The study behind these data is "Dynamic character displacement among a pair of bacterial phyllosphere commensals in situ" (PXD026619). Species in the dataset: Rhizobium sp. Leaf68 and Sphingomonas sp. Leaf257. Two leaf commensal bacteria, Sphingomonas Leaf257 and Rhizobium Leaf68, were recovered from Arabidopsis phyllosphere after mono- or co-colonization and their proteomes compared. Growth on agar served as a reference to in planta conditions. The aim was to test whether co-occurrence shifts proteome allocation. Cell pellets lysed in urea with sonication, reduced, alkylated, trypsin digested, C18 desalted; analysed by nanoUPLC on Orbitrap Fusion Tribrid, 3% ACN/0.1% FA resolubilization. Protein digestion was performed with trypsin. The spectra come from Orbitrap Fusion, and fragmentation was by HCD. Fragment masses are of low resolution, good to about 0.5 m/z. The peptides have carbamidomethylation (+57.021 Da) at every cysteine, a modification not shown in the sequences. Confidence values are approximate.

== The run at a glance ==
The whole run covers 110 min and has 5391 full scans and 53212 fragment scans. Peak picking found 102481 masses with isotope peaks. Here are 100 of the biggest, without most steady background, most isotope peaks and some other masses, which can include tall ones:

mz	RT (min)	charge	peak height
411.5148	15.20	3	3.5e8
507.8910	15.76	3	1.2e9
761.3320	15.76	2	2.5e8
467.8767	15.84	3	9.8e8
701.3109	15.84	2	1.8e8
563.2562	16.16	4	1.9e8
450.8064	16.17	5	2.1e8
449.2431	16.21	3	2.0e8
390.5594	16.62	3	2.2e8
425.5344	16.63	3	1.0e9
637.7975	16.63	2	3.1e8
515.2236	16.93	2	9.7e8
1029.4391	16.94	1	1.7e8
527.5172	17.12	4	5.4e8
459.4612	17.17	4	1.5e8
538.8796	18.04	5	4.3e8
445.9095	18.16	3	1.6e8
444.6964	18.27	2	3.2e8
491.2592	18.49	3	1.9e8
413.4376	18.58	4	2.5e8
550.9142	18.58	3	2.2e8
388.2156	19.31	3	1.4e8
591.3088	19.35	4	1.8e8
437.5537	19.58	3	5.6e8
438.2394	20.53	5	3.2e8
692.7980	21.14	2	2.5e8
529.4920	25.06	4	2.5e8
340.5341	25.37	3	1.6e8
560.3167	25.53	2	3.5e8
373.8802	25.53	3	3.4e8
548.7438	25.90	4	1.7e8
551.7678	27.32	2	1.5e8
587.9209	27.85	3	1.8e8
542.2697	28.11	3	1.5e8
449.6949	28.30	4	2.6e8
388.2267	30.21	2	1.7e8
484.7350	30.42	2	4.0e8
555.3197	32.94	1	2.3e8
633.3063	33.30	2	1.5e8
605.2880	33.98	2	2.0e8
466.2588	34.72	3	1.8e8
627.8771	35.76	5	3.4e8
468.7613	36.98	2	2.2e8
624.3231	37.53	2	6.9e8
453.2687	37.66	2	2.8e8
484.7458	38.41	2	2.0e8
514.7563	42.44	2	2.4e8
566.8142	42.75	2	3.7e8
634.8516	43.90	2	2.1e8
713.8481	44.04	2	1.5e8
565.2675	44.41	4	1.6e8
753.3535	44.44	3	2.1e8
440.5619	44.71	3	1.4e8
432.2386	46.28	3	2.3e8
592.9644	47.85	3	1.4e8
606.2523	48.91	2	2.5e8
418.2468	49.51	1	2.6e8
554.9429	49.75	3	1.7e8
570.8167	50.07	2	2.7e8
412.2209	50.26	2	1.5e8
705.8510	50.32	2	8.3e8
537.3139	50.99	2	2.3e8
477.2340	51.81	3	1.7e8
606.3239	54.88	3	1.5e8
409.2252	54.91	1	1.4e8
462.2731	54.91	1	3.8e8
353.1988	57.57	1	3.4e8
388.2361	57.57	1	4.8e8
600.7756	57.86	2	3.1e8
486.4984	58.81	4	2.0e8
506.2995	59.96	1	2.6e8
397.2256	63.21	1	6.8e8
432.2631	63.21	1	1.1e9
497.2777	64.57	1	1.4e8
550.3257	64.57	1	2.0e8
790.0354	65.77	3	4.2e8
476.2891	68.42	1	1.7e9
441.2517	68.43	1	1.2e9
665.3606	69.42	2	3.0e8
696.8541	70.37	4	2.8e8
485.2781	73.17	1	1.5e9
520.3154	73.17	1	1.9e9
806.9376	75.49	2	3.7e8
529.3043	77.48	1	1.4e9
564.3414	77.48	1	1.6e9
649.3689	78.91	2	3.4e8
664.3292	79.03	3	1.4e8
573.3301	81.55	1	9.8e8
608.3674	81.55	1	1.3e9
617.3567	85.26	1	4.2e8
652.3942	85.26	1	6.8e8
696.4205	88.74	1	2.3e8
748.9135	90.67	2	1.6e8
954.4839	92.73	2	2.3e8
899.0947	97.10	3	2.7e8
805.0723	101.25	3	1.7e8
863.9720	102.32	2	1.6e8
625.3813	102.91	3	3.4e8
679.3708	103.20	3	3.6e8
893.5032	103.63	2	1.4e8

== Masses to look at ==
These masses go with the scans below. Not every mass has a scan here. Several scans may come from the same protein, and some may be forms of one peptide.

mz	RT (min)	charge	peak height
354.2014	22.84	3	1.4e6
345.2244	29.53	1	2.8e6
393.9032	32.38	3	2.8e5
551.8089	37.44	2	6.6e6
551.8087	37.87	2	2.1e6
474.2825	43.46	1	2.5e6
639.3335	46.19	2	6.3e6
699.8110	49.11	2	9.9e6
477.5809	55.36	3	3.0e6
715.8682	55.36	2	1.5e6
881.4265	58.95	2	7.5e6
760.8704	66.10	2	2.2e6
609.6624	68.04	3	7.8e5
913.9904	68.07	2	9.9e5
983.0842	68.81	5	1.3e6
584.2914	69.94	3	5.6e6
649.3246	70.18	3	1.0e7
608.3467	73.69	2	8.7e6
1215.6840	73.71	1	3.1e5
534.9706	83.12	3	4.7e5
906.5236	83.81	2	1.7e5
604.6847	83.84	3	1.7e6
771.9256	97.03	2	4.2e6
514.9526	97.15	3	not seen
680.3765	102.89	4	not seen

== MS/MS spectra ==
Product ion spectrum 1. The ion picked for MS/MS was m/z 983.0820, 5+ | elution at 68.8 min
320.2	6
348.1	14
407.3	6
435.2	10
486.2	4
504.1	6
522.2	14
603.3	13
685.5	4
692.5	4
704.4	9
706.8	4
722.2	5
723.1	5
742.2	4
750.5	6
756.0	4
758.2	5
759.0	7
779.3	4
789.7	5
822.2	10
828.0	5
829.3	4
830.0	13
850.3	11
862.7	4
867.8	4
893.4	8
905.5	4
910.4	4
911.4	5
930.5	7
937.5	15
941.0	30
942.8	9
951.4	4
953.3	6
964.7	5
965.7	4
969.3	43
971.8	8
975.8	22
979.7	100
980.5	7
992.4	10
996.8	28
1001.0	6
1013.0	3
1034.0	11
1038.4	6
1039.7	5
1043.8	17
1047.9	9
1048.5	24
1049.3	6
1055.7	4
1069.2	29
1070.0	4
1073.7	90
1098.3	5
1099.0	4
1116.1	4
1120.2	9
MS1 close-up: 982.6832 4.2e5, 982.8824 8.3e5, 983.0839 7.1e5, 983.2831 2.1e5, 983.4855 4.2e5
Putative peptide: not identified

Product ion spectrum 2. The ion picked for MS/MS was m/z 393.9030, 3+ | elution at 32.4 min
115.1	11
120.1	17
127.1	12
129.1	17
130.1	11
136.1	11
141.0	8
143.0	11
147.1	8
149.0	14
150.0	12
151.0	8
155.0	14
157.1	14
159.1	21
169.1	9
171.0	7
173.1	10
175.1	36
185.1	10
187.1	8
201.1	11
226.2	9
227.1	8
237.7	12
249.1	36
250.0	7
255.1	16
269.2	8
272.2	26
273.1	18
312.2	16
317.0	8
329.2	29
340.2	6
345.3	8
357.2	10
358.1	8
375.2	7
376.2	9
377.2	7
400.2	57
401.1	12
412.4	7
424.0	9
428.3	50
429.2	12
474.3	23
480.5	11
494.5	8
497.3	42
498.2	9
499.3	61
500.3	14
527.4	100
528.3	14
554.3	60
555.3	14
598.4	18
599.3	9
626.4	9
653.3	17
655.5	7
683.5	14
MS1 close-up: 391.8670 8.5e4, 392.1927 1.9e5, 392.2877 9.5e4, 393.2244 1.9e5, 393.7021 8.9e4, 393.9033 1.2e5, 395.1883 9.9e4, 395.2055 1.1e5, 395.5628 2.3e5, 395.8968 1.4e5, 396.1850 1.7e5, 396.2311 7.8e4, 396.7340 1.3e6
Putative peptide: RSLAVVGPAGPR
Reliability: near certain, 99%
From: Uncharacterized protein (N4G62_01535, A0ABU5LLA0, Sphingomonas sanguinis)
Interpreted peaks: 129.1 [a1]; 157.1 [y1-18]; 175.1 [y1]; 226.2 [b2-18]; 249.1 [y5^2]; 272.2 [y2]; 312.2 [y3-17]; 329.2 [y3]; 340.2 [b3-17]; 357.2 [b3]; 400.2 [y4]; 401.1 [y4 iso1]; 412.4 [y9^2]; 428.3 [b4]; 429.2 [b4 iso1]; 497.3 [y5]; 498.2 [y5 iso1]; 499.3 [a5]; 527.4 [b5]; 528.3 [b5 iso1]; 554.3 [y6]; 555.3 [y6 iso1]; 626.4 [b6]; 653.3 [y7]; 683.5 [b7]

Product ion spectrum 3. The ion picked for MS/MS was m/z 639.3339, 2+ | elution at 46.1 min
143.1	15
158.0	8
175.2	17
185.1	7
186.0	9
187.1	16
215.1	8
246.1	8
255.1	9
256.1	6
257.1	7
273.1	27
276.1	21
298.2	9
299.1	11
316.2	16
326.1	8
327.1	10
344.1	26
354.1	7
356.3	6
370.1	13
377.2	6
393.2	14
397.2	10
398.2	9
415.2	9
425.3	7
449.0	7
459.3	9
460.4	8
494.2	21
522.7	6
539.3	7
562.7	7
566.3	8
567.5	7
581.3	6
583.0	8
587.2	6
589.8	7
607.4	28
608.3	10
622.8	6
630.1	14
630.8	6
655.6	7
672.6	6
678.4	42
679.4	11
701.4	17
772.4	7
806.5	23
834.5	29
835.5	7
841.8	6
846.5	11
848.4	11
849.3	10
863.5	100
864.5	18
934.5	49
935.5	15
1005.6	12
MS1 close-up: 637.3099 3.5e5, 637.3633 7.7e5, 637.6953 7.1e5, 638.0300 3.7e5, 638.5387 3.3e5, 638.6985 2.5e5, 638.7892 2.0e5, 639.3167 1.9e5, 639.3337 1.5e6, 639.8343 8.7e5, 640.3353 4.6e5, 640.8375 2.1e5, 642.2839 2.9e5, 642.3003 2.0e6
Putative peptide: ASNAAGQALTFAR
Reliability: near certain, 99%
From: Efflux transporter outer membrane subunit (N4G62_02390, A0ABU5LLS5, Sphingomonas sanguinis)
Interpreted peaks: 175.2 [y1]; 246.1 [y2]; 255.1 [b3-18]; 273.1 [b3]; 316.2 [a4]; 326.1 [b4-18]; 327.1 [b4-17]; 344.1 [b4]; 393.2 [y3]; 397.2 [b5-18]; 415.2 [b5]; 494.2 [y4]; 607.4 [y5]; 608.3 [y5 iso1]; 678.4 [y6]; 679.4 [y6 iso1]; 806.5 [y7]; 846.5 [y8-17]; 863.5 [y8]; 864.5 [y8 iso1]; 934.5 [y9]; 935.5 [y9 iso1]; 1005.6 [y10]

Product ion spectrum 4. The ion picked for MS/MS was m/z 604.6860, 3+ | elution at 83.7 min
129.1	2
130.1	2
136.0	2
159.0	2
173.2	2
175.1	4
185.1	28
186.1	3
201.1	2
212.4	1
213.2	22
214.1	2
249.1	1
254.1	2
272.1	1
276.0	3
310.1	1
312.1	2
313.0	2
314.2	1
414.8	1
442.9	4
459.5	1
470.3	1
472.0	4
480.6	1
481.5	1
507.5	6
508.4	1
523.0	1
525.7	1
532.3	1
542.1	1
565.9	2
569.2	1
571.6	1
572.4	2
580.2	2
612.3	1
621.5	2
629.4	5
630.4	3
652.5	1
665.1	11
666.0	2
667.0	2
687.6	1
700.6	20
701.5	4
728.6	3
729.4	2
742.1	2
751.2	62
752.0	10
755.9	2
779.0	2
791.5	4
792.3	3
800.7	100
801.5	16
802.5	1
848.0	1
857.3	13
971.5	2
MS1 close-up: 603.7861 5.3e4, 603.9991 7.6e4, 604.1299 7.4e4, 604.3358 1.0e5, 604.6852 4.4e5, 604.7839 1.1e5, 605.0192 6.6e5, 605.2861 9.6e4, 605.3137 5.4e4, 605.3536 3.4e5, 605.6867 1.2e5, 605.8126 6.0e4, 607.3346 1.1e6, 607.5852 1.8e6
Putative peptide: VLVTASVEERVPPFLR
Reliability: near certain, 99%
From: Ribonuclease PH (rph, A0ABU5LU30, Sphingomonas sanguinis)
Interpreted peaks: 175.1 [y1]; 185.1 [a2]; 213.2 [b2]; 442.9 [y7^2]; 507.5 [y8^2]; 621.5 [y10^2]; 629.4 [y5]; 630.4 [y5 iso1]; 665.1 [y11^2]; 700.6 [y12^2]; 728.6 [y6]; 751.2 [y13^2]; 791.5 [y14-18^2]; 800.7 [y14^2]; 857.3 [y15^2]

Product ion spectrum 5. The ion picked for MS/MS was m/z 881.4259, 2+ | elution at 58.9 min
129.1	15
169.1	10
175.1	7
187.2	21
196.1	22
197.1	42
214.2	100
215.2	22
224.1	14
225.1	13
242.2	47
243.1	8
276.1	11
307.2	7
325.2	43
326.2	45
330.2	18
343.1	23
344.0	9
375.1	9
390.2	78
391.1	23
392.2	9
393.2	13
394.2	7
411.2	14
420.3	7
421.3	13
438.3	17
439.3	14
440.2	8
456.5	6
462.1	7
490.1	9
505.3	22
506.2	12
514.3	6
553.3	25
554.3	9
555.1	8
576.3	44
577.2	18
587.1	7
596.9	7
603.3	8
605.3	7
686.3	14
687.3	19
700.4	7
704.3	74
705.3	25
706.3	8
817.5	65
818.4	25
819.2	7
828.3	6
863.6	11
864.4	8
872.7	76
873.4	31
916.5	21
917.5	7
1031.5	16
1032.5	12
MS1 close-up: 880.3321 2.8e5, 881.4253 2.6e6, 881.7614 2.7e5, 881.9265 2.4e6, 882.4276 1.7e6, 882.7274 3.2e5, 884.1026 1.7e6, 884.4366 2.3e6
Putative peptide: QITIDCDVIQADGGTR
Reliability: likely, 70%
Also possible: QITLDCDVIQADGGTR - long shot, 30%
The I/L forms fit the peaks equally well.
From: Ribonuclease PH (rph, A0ABU5LU30, Sphingomonas sanguinis)
Interpreted peaks, assuming the first: 175.1 [y1]; 214.2 [a2]; 224.1 [b2-18]; 242.2 [b2]; 276.1 [y2]; 325.2 [b3-18]; 326.2 [b3-17]; 343.1 [b3]; 390.2 [y4]; 391.1 [y4 iso1]; 438.3 [b4-18]; 456.5 [b4]; 505.3 [y5]; 553.3 [b5-18]; 576.3 [y6]; 577.2 [y6 iso1]; 686.3 [y7-18]; 687.3 [y7-17]; 704.3 [y7]; 705.3 [y7 iso1]; 817.5 [y8]; 828.3 [b7-18]; 872.7 [precursor-18^2]; 873.4 [precursor-17^2]; 916.5 [y9]; 1031.5 [y10]; 1032.5 [y10 iso1]

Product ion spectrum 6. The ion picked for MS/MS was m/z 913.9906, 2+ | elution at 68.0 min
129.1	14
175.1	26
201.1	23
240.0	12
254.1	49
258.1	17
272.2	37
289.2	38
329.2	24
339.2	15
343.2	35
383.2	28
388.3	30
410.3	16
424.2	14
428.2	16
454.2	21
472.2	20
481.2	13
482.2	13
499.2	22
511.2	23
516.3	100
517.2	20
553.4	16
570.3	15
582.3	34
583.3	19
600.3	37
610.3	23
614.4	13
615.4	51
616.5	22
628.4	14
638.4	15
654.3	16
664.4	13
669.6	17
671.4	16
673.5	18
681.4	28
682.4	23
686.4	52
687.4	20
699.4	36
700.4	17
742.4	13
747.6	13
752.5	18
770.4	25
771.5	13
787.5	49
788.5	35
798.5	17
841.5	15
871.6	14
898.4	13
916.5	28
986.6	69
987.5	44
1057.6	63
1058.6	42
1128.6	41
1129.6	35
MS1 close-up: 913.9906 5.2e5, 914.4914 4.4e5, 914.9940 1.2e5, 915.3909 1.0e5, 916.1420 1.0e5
Putative peptide: ASLAEQVAAAQTAVQVNR
Reliability: near certain, 99%
From: Efflux transporter outer membrane subunit (N4G62_02390, A0ABU5LLS5, Sphingomonas sanguinis)
Interpreted peaks: 175.1 [y1]; 254.1 [b3-18]; 272.2 [b3]; 289.2 [y2]; 343.2 [b4]; 388.3 [y3]; 454.2 [b5-18]; 472.2 [b5]; 516.3 [y4]; 517.2 [y4 iso1]; 582.3 [b6-18]; 600.3 [b6]; 614.4 [y12^2]; 615.4 [y5]; 616.5 [y5 iso1]; 671.4 [a7]; 681.4 [b7-18]; 686.4 [y6]; 687.4 [y6 iso1]; 699.4 [b7]; 700.4 [b7 iso1]; 742.4 [a8]; 752.5 [b8-18]; 770.4 [b8]; 771.5 [b8 iso1]; 787.5 [y7]; 841.5 [b9]; 986.6 [y9]; 987.5 [y9 iso1]; 1057.6 [y10]; 1058.6 [y10 iso1]; 1128.6 [y11]; 1129.6 [y11 iso1]

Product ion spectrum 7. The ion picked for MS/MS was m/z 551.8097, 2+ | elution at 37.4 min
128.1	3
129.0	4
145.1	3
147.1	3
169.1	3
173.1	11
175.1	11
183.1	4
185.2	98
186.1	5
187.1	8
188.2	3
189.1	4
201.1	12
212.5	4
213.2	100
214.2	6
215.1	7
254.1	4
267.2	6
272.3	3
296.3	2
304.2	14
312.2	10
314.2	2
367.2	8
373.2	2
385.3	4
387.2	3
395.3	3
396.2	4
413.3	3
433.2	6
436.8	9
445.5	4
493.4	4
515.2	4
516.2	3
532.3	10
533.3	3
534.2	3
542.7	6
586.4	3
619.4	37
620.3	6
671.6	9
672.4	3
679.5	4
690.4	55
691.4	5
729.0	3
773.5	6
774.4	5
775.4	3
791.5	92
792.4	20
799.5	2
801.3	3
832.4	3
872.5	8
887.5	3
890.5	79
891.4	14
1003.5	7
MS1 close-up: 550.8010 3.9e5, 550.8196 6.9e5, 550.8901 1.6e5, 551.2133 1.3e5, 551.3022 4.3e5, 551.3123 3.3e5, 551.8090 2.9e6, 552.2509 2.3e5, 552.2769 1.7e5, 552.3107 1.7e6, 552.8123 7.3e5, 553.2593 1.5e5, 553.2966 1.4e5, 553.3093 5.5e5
Putative peptide: VLVTASVEER
Reliability: near certain, 99%
From: Ribonuclease PH (rph, A0ABU5LU30, Sphingomonas sanguinis)
Interpreted peaks: 175.1 [y1]; 185.2 [a2]; 213.2 [b2]; 304.2 [y2]; 312.2 [b3]; 385.3 [a4]; 395.3 [b4-18]; 413.3 [b4]; 433.2 [y3]; 436.8 [y8-18^2]; 515.2 [y4-17]; 532.3 [y4]; 533.3 [y4 iso1]; 619.4 [y5]; 620.3 [y5 iso1]; 690.4 [y6]; 691.4 [y6 iso1]; 773.5 [y7-18]; 791.5 [y7]; 792.4 [y7 iso1]; 799.5 [b8]; 872.5 [y8-18]; 890.5 [y8]; 891.4 [y8 iso1]; 1003.5 [y9]

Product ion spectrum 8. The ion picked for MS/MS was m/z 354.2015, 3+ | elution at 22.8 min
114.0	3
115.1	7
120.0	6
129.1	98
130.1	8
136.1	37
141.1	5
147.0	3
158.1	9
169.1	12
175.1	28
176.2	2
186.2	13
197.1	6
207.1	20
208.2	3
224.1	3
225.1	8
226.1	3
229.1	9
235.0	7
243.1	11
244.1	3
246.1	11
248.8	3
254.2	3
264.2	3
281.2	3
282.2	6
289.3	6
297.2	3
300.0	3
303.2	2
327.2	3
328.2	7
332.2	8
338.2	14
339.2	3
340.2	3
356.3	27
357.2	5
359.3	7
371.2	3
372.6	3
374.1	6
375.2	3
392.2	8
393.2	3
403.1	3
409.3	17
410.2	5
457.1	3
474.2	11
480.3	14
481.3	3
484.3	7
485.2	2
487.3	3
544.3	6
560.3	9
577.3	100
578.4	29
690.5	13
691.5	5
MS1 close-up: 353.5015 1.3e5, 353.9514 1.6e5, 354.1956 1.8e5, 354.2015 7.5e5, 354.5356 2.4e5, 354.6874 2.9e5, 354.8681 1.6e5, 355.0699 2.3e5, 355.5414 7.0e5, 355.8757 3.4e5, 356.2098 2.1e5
Putative peptide: GAGGKLPAYAR
Reliability: near certain, 99%
From: Uroporphyrinogen decarboxylase (hemE, A0ABU5LRB1, Sphingomonas sanguinis)
Interpreted peaks: 129.1 [b2]; 136.1 [Y immonium]; 158.1 [a3 or y1-17]; 175.1 [y1]; 186.2 [b3 or b5^2]; 225.1 [b4-18]; 243.1 [b4]; 246.1 [y2]; 289.3 [y5^2]; 371.2 [b5]; 392.2 [y3-17]; 393.2 [y3-17 iso1]; 409.3 [y3]; 410.2 [y3 iso1]; 480.3 [y4]; 481.3 [y4 iso1]; 484.3 [b6]; 485.2 [b6 iso1]; 560.3 [y5-17]; 577.3 [y5]; 578.4 [y5 iso1]; 690.5 [y6]; 691.5 [y6 iso1]

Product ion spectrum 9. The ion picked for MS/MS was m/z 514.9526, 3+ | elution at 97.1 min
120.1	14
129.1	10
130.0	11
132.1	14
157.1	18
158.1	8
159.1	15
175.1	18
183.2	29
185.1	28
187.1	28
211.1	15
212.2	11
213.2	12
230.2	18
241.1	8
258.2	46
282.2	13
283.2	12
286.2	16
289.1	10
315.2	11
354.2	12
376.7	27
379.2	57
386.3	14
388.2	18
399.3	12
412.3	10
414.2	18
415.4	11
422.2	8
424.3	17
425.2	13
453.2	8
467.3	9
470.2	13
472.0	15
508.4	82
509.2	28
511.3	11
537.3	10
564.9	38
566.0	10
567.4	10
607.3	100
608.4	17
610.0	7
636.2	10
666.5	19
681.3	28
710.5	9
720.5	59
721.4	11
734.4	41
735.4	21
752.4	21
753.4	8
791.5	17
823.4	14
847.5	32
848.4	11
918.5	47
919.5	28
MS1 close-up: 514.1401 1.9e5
Putative peptide: WVIAPNAAIVEGFR
Reliability: near certain, 99%
From: Uroporphyrinogen decarboxylase (hemE, A0ABU5LRB1, Sphingomonas sanguinis)
Interpreted peaks: 120.1 [F immonium]; 157.1 [y1-18]; 159.1 [W immonium]; 175.1 [y1]; 258.2 [a2]; 286.2 [b2]; 376.7 [b7^2]; 379.2 [y3]; 399.3 [b3]; 412.3 [b8^2]; 470.2 [b4]; 508.4 [y4]; 509.2 [y4 iso1]; 537.3 [y10^2]; 567.4 [b5]; 607.3 [y5]; 608.4 [y5 iso1]; 681.3 [b6]; 720.5 [y6]; 721.4 [y6 iso1]; 734.4 [b7-18]; 735.4 [b7-18 iso1]; 752.4 [b7]; 753.4 [b7 iso1]; 791.5 [y7]; 823.4 [b8]; 918.5 [b9-18]; 919.5 [b9-18 iso1]

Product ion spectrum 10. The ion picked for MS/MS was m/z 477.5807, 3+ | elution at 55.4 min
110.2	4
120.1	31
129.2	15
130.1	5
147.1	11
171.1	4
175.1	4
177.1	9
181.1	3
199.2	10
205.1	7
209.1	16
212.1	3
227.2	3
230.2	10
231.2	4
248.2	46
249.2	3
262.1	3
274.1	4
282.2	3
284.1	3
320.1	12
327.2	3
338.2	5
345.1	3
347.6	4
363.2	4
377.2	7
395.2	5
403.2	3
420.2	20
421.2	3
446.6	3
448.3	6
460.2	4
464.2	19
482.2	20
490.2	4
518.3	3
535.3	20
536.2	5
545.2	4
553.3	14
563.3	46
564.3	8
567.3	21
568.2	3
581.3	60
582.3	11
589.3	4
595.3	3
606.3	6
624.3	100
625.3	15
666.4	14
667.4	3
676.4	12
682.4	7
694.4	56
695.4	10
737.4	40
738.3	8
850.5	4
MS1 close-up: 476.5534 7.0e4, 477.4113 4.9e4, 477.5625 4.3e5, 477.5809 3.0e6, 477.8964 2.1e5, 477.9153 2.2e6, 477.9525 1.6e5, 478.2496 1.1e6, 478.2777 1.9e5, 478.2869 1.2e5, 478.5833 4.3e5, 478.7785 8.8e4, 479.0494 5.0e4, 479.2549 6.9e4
Putative peptide: HAEGSVLIGFGDTK
Reliability: near certain, 99%
From: Ribonuclease PH (rph, A0ABU5LU30, Sphingomonas sanguinis)
Interpreted peaks: 120.1 [F immonium]; 129.2 [y1-18]; 147.1 [y1]; 181.1 [a2]; 209.1 [b2]; 230.2 [y2-18]; 248.2 [y2]; 284.1 [y5^2]; 320.1 [b3-18]; 338.2 [b3]; 363.2 [y3]; 377.2 [b4-18]; 395.2 [b4]; 403.2 [y4-17]; 420.2 [y4]; 421.2 [y4 iso1]; 464.2 [b5-18]; 482.2 [b5]; 535.3 [b11^2]; 553.3 [a6]; 563.3 [b6-18]; 564.3 [b6-18 iso1]; 567.3 [y5]; 568.2 [y5 iso1]; 581.3 [b6]; 582.3 [b6 iso1]; 606.3 [y6-18]; 624.3 [y6]; 625.3 [y6 iso1]; 676.4 [b7-18]; 694.4 [b7]; 695.4 [b7 iso1]; 737.4 [y7]; 738.3 [y7 iso1]; 850.5 [y8]

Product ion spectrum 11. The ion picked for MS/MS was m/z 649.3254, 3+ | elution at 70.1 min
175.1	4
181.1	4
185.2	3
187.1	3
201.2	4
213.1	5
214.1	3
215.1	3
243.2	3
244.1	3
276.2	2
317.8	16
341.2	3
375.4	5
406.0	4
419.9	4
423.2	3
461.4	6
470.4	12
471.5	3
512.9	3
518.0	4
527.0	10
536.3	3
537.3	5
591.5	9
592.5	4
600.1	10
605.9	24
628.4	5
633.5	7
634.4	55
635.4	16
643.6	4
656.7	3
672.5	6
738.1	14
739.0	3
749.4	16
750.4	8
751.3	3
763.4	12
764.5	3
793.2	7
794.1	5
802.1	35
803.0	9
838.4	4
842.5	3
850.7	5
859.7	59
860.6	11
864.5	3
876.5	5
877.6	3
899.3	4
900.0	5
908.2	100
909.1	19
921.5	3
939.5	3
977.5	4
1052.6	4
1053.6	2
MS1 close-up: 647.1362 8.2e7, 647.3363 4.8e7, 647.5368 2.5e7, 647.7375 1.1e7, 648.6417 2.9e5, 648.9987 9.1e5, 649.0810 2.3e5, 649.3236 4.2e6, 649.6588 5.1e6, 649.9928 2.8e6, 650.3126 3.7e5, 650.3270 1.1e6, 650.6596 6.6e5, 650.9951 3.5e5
Putative peptide: MPDQMRPITIEPNFTR
Reliability: near certain, 99%
From: Ribonuclease PH (rph, A0ABU5LU30, Sphingomonas sanguinis)
Interpreted peaks: 175.1 [y1]; 201.2 [a2]; 276.2 [y2]; 317.8 [y5^2]; 423.2 [y3]; 527.0 [b9-18^2]; 537.3 [y4]; 605.9 [y15^3]; 634.4 [y5]; 635.4 [y5 iso1]; 672.5 [y11^2]; 738.1 [y12^2]; 763.4 [y6]; 764.5 [y6 iso1]; 802.1 [y13^2]; 838.4 [b7-18]; 859.7 [y14^2]; 876.5 [y7]; 877.6 [y7 iso1]; 908.2 [y15^2]; 977.5 [y8]

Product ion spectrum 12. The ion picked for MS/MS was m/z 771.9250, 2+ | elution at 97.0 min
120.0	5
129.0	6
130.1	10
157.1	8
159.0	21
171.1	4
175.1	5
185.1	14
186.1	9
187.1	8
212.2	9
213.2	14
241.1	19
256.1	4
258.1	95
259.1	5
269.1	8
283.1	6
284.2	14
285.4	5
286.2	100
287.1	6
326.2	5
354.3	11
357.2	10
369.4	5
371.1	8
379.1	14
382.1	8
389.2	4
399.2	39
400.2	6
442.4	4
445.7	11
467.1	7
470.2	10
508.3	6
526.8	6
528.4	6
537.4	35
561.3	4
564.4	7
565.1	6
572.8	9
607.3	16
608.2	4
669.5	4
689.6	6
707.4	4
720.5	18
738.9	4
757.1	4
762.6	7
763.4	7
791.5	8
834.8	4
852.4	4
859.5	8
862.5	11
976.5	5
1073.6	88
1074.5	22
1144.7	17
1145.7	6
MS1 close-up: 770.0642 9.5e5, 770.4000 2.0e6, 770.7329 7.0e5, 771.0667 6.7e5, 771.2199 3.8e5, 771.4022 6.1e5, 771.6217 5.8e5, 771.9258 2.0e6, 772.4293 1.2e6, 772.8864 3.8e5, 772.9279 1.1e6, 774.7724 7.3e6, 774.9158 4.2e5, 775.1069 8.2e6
The same neutral mass as scan 9, in a different charge state and at about the same time. The peaks in common include scan 9's b4, y1, y3, y4, y5, y6, y7 and y10^2.
Putative peptide: WVIAPNAAIVEGFR
Reliability: near certain, 99%
From: Uroporphyrinogen decarboxylase (hemE, A0ABU5LRB1, Sphingomonas sanguinis)
Interpreted peaks: 120.0 [F immonium]; 157.1 [y1-18]; 175.1 [y1]; 258.1 [a2]; 269.1 [b2-17]; 286.2 [b2]; 371.1 [a3]; 379.1 [y3]; 399.2 [b3]; 400.2 [b3 iso1]; 442.4 [a4]; 470.2 [b4]; 508.3 [y4]; 537.4 [y10^2]; 572.8 [y11^2]; 607.3 [y5]; 608.2 [y5 iso1]; 720.5 [y6]; 791.5 [y7]; 862.5 [y8]; 976.5 [y9]; 1073.6 [y10]; 1074.5 [y10 iso1]; 1144.7 [y11]; 1145.7 [y11 iso1]

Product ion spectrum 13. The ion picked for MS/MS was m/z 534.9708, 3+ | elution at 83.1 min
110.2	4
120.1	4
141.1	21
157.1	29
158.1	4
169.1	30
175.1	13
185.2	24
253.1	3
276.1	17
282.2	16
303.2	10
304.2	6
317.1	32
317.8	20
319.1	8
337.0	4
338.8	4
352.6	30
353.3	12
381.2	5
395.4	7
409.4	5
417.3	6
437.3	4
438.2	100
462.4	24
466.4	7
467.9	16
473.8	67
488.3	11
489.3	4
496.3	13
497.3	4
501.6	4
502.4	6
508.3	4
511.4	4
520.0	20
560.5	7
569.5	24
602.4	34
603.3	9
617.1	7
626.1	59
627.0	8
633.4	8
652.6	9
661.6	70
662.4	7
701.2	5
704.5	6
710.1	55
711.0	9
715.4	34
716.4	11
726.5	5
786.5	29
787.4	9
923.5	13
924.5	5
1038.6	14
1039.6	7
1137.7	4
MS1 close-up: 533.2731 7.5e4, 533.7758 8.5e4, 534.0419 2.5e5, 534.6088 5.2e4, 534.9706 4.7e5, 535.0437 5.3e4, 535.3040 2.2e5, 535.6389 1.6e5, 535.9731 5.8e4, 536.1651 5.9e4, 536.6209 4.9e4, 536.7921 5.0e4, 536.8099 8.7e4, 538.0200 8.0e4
Putative peptide: LAPALVDHALNALER
Reliability: near certain, 99%
From: Uroporphyrinogen decarboxylase (hemE, A0ABU5LRB1, Sphingomonas sanguinis)
Interpreted peaks: 110.2 [H immonium]; 157.1 [a2 or y1-18]; 175.1 [y1]; 185.2 [b2]; 282.2 [b3]; 353.3 [b4]; 409.4 [b8^2]; 417.3 [y3]; 462.4 [y8^2]; 466.4 [b5]; 473.8 [y13^3]; 488.3 [y4]; 489.3 [y4 iso1]; 520.0 [y9^2]; 569.5 [y10^2]; 602.4 [y5]; 603.3 [y5 iso1]; 626.1 [y11^2]; 661.6 [y12^2]; 710.1 [y13^2]; 715.4 [y6]; 716.4 [y6 iso1]; 786.5 [y7]; 787.4 [y7 iso1]; 923.5 [y8]; 924.5 [y8 iso1]; 1038.6 [y9]; 1039.6 [y9 iso1]; 1137.7 [y10]

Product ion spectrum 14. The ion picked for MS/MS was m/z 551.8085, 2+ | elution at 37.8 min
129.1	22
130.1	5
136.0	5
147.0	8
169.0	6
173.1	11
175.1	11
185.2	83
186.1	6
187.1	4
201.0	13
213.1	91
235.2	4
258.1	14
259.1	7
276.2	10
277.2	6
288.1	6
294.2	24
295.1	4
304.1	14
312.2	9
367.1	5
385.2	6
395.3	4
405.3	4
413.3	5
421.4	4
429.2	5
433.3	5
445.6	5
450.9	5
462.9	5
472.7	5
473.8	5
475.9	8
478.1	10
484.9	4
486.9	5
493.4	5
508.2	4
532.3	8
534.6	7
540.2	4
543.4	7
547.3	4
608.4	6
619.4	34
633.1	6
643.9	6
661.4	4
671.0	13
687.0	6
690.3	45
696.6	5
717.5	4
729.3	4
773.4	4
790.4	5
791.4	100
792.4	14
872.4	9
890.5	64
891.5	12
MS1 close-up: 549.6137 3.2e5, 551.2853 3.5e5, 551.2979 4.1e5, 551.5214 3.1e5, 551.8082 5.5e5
Same precursor as scan 7 and at about the same time. Recurring here: scan 7's y1, y2, y3, y4, y5, y6, y7 and y8.
Putative peptide: VLVTASVEER
Reliability: near certain, 99%
From: Ribonuclease PH (rph, A0ABU5LU30, Sphingomonas sanguinis)
Interpreted peaks: 175.1 [y1]; 185.2 [a2]; 213.1 [b2]; 294.2 [b3-18]; 304.1 [y2]; 312.2 [b3]; 385.2 [a4]; 395.3 [b4-18]; 413.3 [b4]; 433.3 [y3]; 532.3 [y4]; 619.4 [y5]; 690.3 [y6]; 773.4 [y7-18]; 791.4 [y7]; 792.4 [y7 iso1]; 872.4 [y8-18]; 890.5 [y8]; 891.5 [y8 iso1]

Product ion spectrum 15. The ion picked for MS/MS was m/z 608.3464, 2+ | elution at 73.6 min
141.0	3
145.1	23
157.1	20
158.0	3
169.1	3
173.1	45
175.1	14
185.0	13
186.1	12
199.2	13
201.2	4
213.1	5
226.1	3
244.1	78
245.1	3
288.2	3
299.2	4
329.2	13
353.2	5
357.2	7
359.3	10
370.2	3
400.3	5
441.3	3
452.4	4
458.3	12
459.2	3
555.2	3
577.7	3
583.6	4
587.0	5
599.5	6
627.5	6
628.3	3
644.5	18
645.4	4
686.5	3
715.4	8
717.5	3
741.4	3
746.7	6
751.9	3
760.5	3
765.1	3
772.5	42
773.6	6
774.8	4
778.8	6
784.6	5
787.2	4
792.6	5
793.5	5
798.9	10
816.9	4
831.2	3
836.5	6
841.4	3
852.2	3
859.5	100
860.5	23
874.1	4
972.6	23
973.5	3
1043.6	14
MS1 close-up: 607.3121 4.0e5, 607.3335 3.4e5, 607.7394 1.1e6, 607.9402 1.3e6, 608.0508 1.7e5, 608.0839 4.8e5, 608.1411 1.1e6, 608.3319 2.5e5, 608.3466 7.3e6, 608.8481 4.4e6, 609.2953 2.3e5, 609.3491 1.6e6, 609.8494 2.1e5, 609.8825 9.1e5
Putative peptide: TAAISGAWVALR
Reliability: near certain, 99%
From: Ribonuclease PH (rph, A0ABU5LU30, Sphingomonas sanguinis)
Interpreted peaks: 145.1 [a2]; 157.1 [y1-18]; 173.1 [b2]; 175.1 [y1]; 226.1 [b3-18]; 244.1 [b3]; 288.2 [y2]; 329.2 [a4]; 357.2 [b4]; 359.3 [y3]; 441.3 [y4-17]; 458.3 [y4]; 459.2 [y4 iso1]; 644.5 [y5]; 645.4 [y5 iso1]; 715.4 [y6]; 772.5 [y7]; 773.6 [y7 iso1]; 859.5 [y8]; 860.5 [y8 iso1]; 972.6 [y9]; 973.5 [y9 iso1]; 1043.6 [y10]

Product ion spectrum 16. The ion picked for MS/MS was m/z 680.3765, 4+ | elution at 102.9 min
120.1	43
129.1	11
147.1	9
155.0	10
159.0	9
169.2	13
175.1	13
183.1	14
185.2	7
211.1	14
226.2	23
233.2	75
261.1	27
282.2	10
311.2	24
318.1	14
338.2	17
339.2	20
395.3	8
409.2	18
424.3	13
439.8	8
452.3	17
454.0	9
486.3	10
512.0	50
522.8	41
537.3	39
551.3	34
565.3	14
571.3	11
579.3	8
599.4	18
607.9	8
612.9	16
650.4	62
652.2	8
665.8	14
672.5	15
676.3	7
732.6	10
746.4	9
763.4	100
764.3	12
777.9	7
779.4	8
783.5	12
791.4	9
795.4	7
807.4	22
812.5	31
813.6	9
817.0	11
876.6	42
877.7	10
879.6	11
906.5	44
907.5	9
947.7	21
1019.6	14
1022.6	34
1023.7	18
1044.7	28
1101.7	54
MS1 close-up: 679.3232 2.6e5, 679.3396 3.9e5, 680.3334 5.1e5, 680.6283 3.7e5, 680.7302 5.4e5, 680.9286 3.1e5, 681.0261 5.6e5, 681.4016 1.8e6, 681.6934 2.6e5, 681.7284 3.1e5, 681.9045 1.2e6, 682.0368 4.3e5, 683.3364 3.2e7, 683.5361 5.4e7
Putative peptide: unassigned

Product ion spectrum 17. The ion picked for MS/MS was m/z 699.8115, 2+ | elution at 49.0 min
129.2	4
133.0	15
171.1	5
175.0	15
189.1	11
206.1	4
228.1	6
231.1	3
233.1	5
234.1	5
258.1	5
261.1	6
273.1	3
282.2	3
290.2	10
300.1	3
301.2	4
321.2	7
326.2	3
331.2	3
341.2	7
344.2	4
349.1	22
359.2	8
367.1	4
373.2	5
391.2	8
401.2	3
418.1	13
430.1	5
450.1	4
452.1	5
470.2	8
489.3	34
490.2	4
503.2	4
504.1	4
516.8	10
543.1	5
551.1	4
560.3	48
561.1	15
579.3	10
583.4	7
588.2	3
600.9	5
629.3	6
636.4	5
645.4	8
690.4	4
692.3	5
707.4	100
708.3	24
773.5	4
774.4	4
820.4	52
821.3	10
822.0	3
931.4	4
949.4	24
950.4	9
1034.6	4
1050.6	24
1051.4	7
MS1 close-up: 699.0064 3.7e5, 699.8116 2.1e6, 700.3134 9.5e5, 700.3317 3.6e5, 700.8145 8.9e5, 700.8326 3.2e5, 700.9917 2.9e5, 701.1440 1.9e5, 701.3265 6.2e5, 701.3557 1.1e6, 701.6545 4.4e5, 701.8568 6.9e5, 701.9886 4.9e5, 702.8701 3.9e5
Putative peptide: MGCTEIFAAQDR
Reliability: near certain, 99%
From: Ribonuclease PH (rph, A0ABU5LU30, Sphingomonas sanguinis)
Interpreted peaks: 171.1 [b2-18]; 175.0 [y1]; 189.1 [b2]; 273.1 [y2-17]; 290.2 [y2]; 321.2 [a3]; 349.1 [b3]; 401.2 [y3-17]; 418.1 [y3]; 450.1 [b4]; 489.3 [y4]; 490.2 [y4 iso1]; 516.8 [y9-18^2]; 560.3 [y5]; 579.3 [b5]; 692.3 [b6]; 707.4 [y6]; 708.3 [y6 iso1]; 820.4 [y7]; 821.3 [y7 iso1]; 931.4 [y8-18]; 949.4 [y8]; 950.4 [y8 iso1]; 1050.6 [y9]; 1051.4 [y9 iso1]

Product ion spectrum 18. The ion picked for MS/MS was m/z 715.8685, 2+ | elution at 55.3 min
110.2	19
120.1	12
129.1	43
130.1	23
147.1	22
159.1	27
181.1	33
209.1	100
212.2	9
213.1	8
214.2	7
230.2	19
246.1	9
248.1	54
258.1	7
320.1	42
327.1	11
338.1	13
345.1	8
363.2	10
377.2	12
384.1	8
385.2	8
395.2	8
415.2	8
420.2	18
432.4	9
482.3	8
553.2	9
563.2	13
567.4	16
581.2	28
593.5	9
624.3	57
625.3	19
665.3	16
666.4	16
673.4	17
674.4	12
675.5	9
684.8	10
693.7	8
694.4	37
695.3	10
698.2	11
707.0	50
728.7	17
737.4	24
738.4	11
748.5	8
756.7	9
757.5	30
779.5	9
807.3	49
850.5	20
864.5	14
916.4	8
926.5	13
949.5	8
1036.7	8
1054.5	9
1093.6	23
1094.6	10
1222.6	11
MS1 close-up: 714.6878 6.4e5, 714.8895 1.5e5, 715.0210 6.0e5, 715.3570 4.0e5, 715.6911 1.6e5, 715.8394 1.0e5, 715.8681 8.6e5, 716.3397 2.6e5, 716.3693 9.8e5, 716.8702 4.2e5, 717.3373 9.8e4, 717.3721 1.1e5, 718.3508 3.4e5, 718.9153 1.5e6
Same neutral mass as scan 10, in a different charge state and at about the same time. The peaks in common include scan 10's y1, y2, y3, y4, y5, y6, y7 and y8.
Putative peptide: HAEGSVLIGFGDTK
Reliability: near certain, 99%
From: Ribonuclease PH (rph, A0ABU5LU30, Sphingomonas sanguinis)
Interpreted peaks: 120.1 [F immonium]; 129.1 [y1-18]; 147.1 [y1]; 181.1 [a2]; 209.1 [b2]; 230.2 [y2-18]; 248.1 [y2]; 320.1 [b3-18]; 338.1 [b3]; 345.1 [y3-18]; 363.2 [y3]; 377.2 [b4-18]; 395.2 [b4]; 420.2 [y4]; 482.3 [b5]; 553.2 [a6]; 563.2 [b6-18]; 567.4 [y5]; 581.2 [b6]; 624.3 [y6]; 625.3 [y6 iso1]; 694.4 [b7]; 695.3 [b7 iso1]; 707.0 [precursor-18^2]; 737.4 [y7]; 738.4 [y7 iso1]; 807.3 [b8]; 850.5 [y8]; 864.5 [b9]; 949.5 [y9]; 1093.6 [y11]; 1094.6 [y11 iso1]; 1222.6 [y12]

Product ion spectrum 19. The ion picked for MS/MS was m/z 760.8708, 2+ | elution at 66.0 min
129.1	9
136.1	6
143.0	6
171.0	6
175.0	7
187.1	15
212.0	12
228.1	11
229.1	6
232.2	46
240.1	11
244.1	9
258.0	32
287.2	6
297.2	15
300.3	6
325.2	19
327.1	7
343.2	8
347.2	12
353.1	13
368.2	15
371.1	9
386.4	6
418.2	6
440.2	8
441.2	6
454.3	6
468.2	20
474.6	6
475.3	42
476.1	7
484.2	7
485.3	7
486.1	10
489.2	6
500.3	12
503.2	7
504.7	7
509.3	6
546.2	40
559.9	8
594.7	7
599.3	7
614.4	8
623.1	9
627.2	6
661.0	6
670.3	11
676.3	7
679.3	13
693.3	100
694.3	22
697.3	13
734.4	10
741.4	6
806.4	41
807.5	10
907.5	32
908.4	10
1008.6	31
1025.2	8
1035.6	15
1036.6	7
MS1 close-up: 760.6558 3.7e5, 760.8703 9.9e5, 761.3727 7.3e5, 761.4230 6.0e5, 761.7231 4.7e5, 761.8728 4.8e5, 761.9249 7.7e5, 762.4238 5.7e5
Putative peptide: EGALDQTIFAGADGR
Reliability: near certain, 99%
From: Uncharacterized protein (N4G62_01535, A0ABU5LLA0, Sphingomonas sanguinis)
Interpreted peaks: 175.0 [y1]; 187.1 [b2]; 232.2 [y2]; 240.1 [b3-18]; 258.0 [b3]; 343.2 [a4]; 347.2 [y3]; 353.1 [b4-18]; 371.1 [b4]; 418.2 [y4]; 454.3 [y9^2]; 468.2 [b5-18]; 475.3 [y5]; 476.1 [y5 iso1]; 486.1 [b5]; 509.3 [y10-18^2]; 546.2 [y6]; 676.3 [y7-17]; 693.3 [y7]; 694.3 [y7 iso1]; 697.3 [b7-18]; 806.4 [y8]; 807.5 [y8 iso1]; 907.5 [y9]; 908.4 [y9 iso1]; 1035.6 [y10]; 1036.6 [y10 iso1]

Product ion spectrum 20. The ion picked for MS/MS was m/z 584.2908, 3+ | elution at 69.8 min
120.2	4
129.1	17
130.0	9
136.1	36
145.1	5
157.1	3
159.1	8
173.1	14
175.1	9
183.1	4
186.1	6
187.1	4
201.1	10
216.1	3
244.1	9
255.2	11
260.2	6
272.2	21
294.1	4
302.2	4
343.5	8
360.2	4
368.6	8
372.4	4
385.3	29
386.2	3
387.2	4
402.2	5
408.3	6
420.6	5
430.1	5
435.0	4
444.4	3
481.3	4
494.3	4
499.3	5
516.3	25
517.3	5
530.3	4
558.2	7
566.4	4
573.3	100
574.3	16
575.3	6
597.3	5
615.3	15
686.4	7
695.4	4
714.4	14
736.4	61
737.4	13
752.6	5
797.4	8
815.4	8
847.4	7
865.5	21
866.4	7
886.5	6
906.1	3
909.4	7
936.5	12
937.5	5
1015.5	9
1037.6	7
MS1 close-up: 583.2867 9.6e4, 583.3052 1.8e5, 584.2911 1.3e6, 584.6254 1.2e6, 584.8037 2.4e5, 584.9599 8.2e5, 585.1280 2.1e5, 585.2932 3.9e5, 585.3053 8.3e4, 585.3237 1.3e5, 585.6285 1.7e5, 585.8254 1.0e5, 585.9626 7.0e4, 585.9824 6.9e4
Putative peptide: GKGEGWVTAEYGMLPR
Reliability: near certain, 99%
From: Ribonuclease PH (rph, A0ABU5LU30, Sphingomonas sanguinis)
Interpreted peaks: 136.1 [Y immonium]; 157.1 [y1-18]; 159.1 [W immonium]; 175.1 [y1]; 186.1 [b2]; 255.2 [y2-17]; 272.2 [y2]; 385.3 [y3]; 386.2 [y3 iso1]; 408.3 [b8^2]; 516.3 [y4]; 517.3 [y4 iso1]; 573.3 [y5]; 574.3 [y5 iso1]; 597.3 [b6-18]; 615.3 [b6]; 686.4 [a7]; 714.4 [b7]; 736.4 [y6]; 737.4 [y6 iso1]; 797.4 [b8-18]; 815.4 [b8]; 865.5 [y7]; 866.4 [y7 iso1]; 886.5 [b9]; 936.5 [y8]; 937.5 [y8 iso1]; 1015.5 [b10]; 1037.6 [y9]

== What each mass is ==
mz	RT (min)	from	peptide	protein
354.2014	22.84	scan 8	GAGGKLPAYAR	hemE
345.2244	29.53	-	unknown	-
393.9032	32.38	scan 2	RSLAVVGPAGPR	Uncharacterized protein (A0ABU5LLA0)
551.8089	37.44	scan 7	VLVTASVEER	rph
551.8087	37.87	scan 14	VLVTASVEER	rph
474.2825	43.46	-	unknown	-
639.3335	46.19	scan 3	ASNAAGQALTFAR	Efflux transporter outer membrane subunit (A0ABU5LLS5)
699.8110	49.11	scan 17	MGCTEIFAAQDR	rph
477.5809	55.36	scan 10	HAEGSVLIGFGDTK	rph
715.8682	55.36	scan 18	HAEGSVLIGFGDTK	rph
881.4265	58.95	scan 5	QITIDCDVIQADGGTR (I or L uncertain)	rph
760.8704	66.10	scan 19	EGALDQTIFAGADGR	Uncharacterized protein (A0ABU5LLA0)
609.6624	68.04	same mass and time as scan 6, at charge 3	ASLAEQVAAAQTAVQVNR	Efflux transporter outer membrane subunit (A0ABU5LLS5)
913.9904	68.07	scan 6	ASLAEQVAAAQTAVQVNR	Efflux transporter outer membrane subunit (A0ABU5LLS5)
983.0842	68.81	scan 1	unknown	-
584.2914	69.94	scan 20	GKGEGWVTAEYGMLPR	rph
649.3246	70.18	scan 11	MPDQMRPITIEPNFTR	rph
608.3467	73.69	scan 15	TAAISGAWVALR	rph
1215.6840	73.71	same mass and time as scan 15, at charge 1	TAAISGAWVALR	rph
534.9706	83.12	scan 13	LAPALVDHALNALER	hemE
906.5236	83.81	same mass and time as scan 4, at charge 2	VLVTASVEERVPPFLR	rph
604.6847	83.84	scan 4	VLVTASVEERVPPFLR	rph
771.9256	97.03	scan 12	WVIAPNAAIVEGFR	hemE
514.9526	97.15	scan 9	WVIAPNAAIVEGFR	hemE
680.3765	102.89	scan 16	unknown	-

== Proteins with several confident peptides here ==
- Scans 2 and 19: 2 peptides of Uncharacterized protein (N4G62_01535, A0ABU5LLA0, Sphingomonas sanguinis). These scans cover residues 99-125 of its 585 residues.
- Scans 3 and 6: 2 peptides of Efflux transporter outer membrane subunit (N4G62_02390, A0ABU5LLS5, Sphingomonas sanguinis). These scans cover residues 192-209 and 413-425 of its 477 residues.
- Scans 4, 5, 7, 10, 11, 14, 15, 17, 18 and 20: 8 peptides of Ribonuclease PH (rph, A0ABU5LU30, Sphingomonas sanguinis). These scans cover residues 7-68, 111-138 and 223-234 of its 238 residues.
- Scans 8, 9, 12 and 13: 3 peptides of Uroporphyrinogen decarboxylase (hemE, A0ABU5LRB1, Sphingomonas sanguinis). These scans cover residues 95-109, 215-228 and 242-252 of its 340 residues.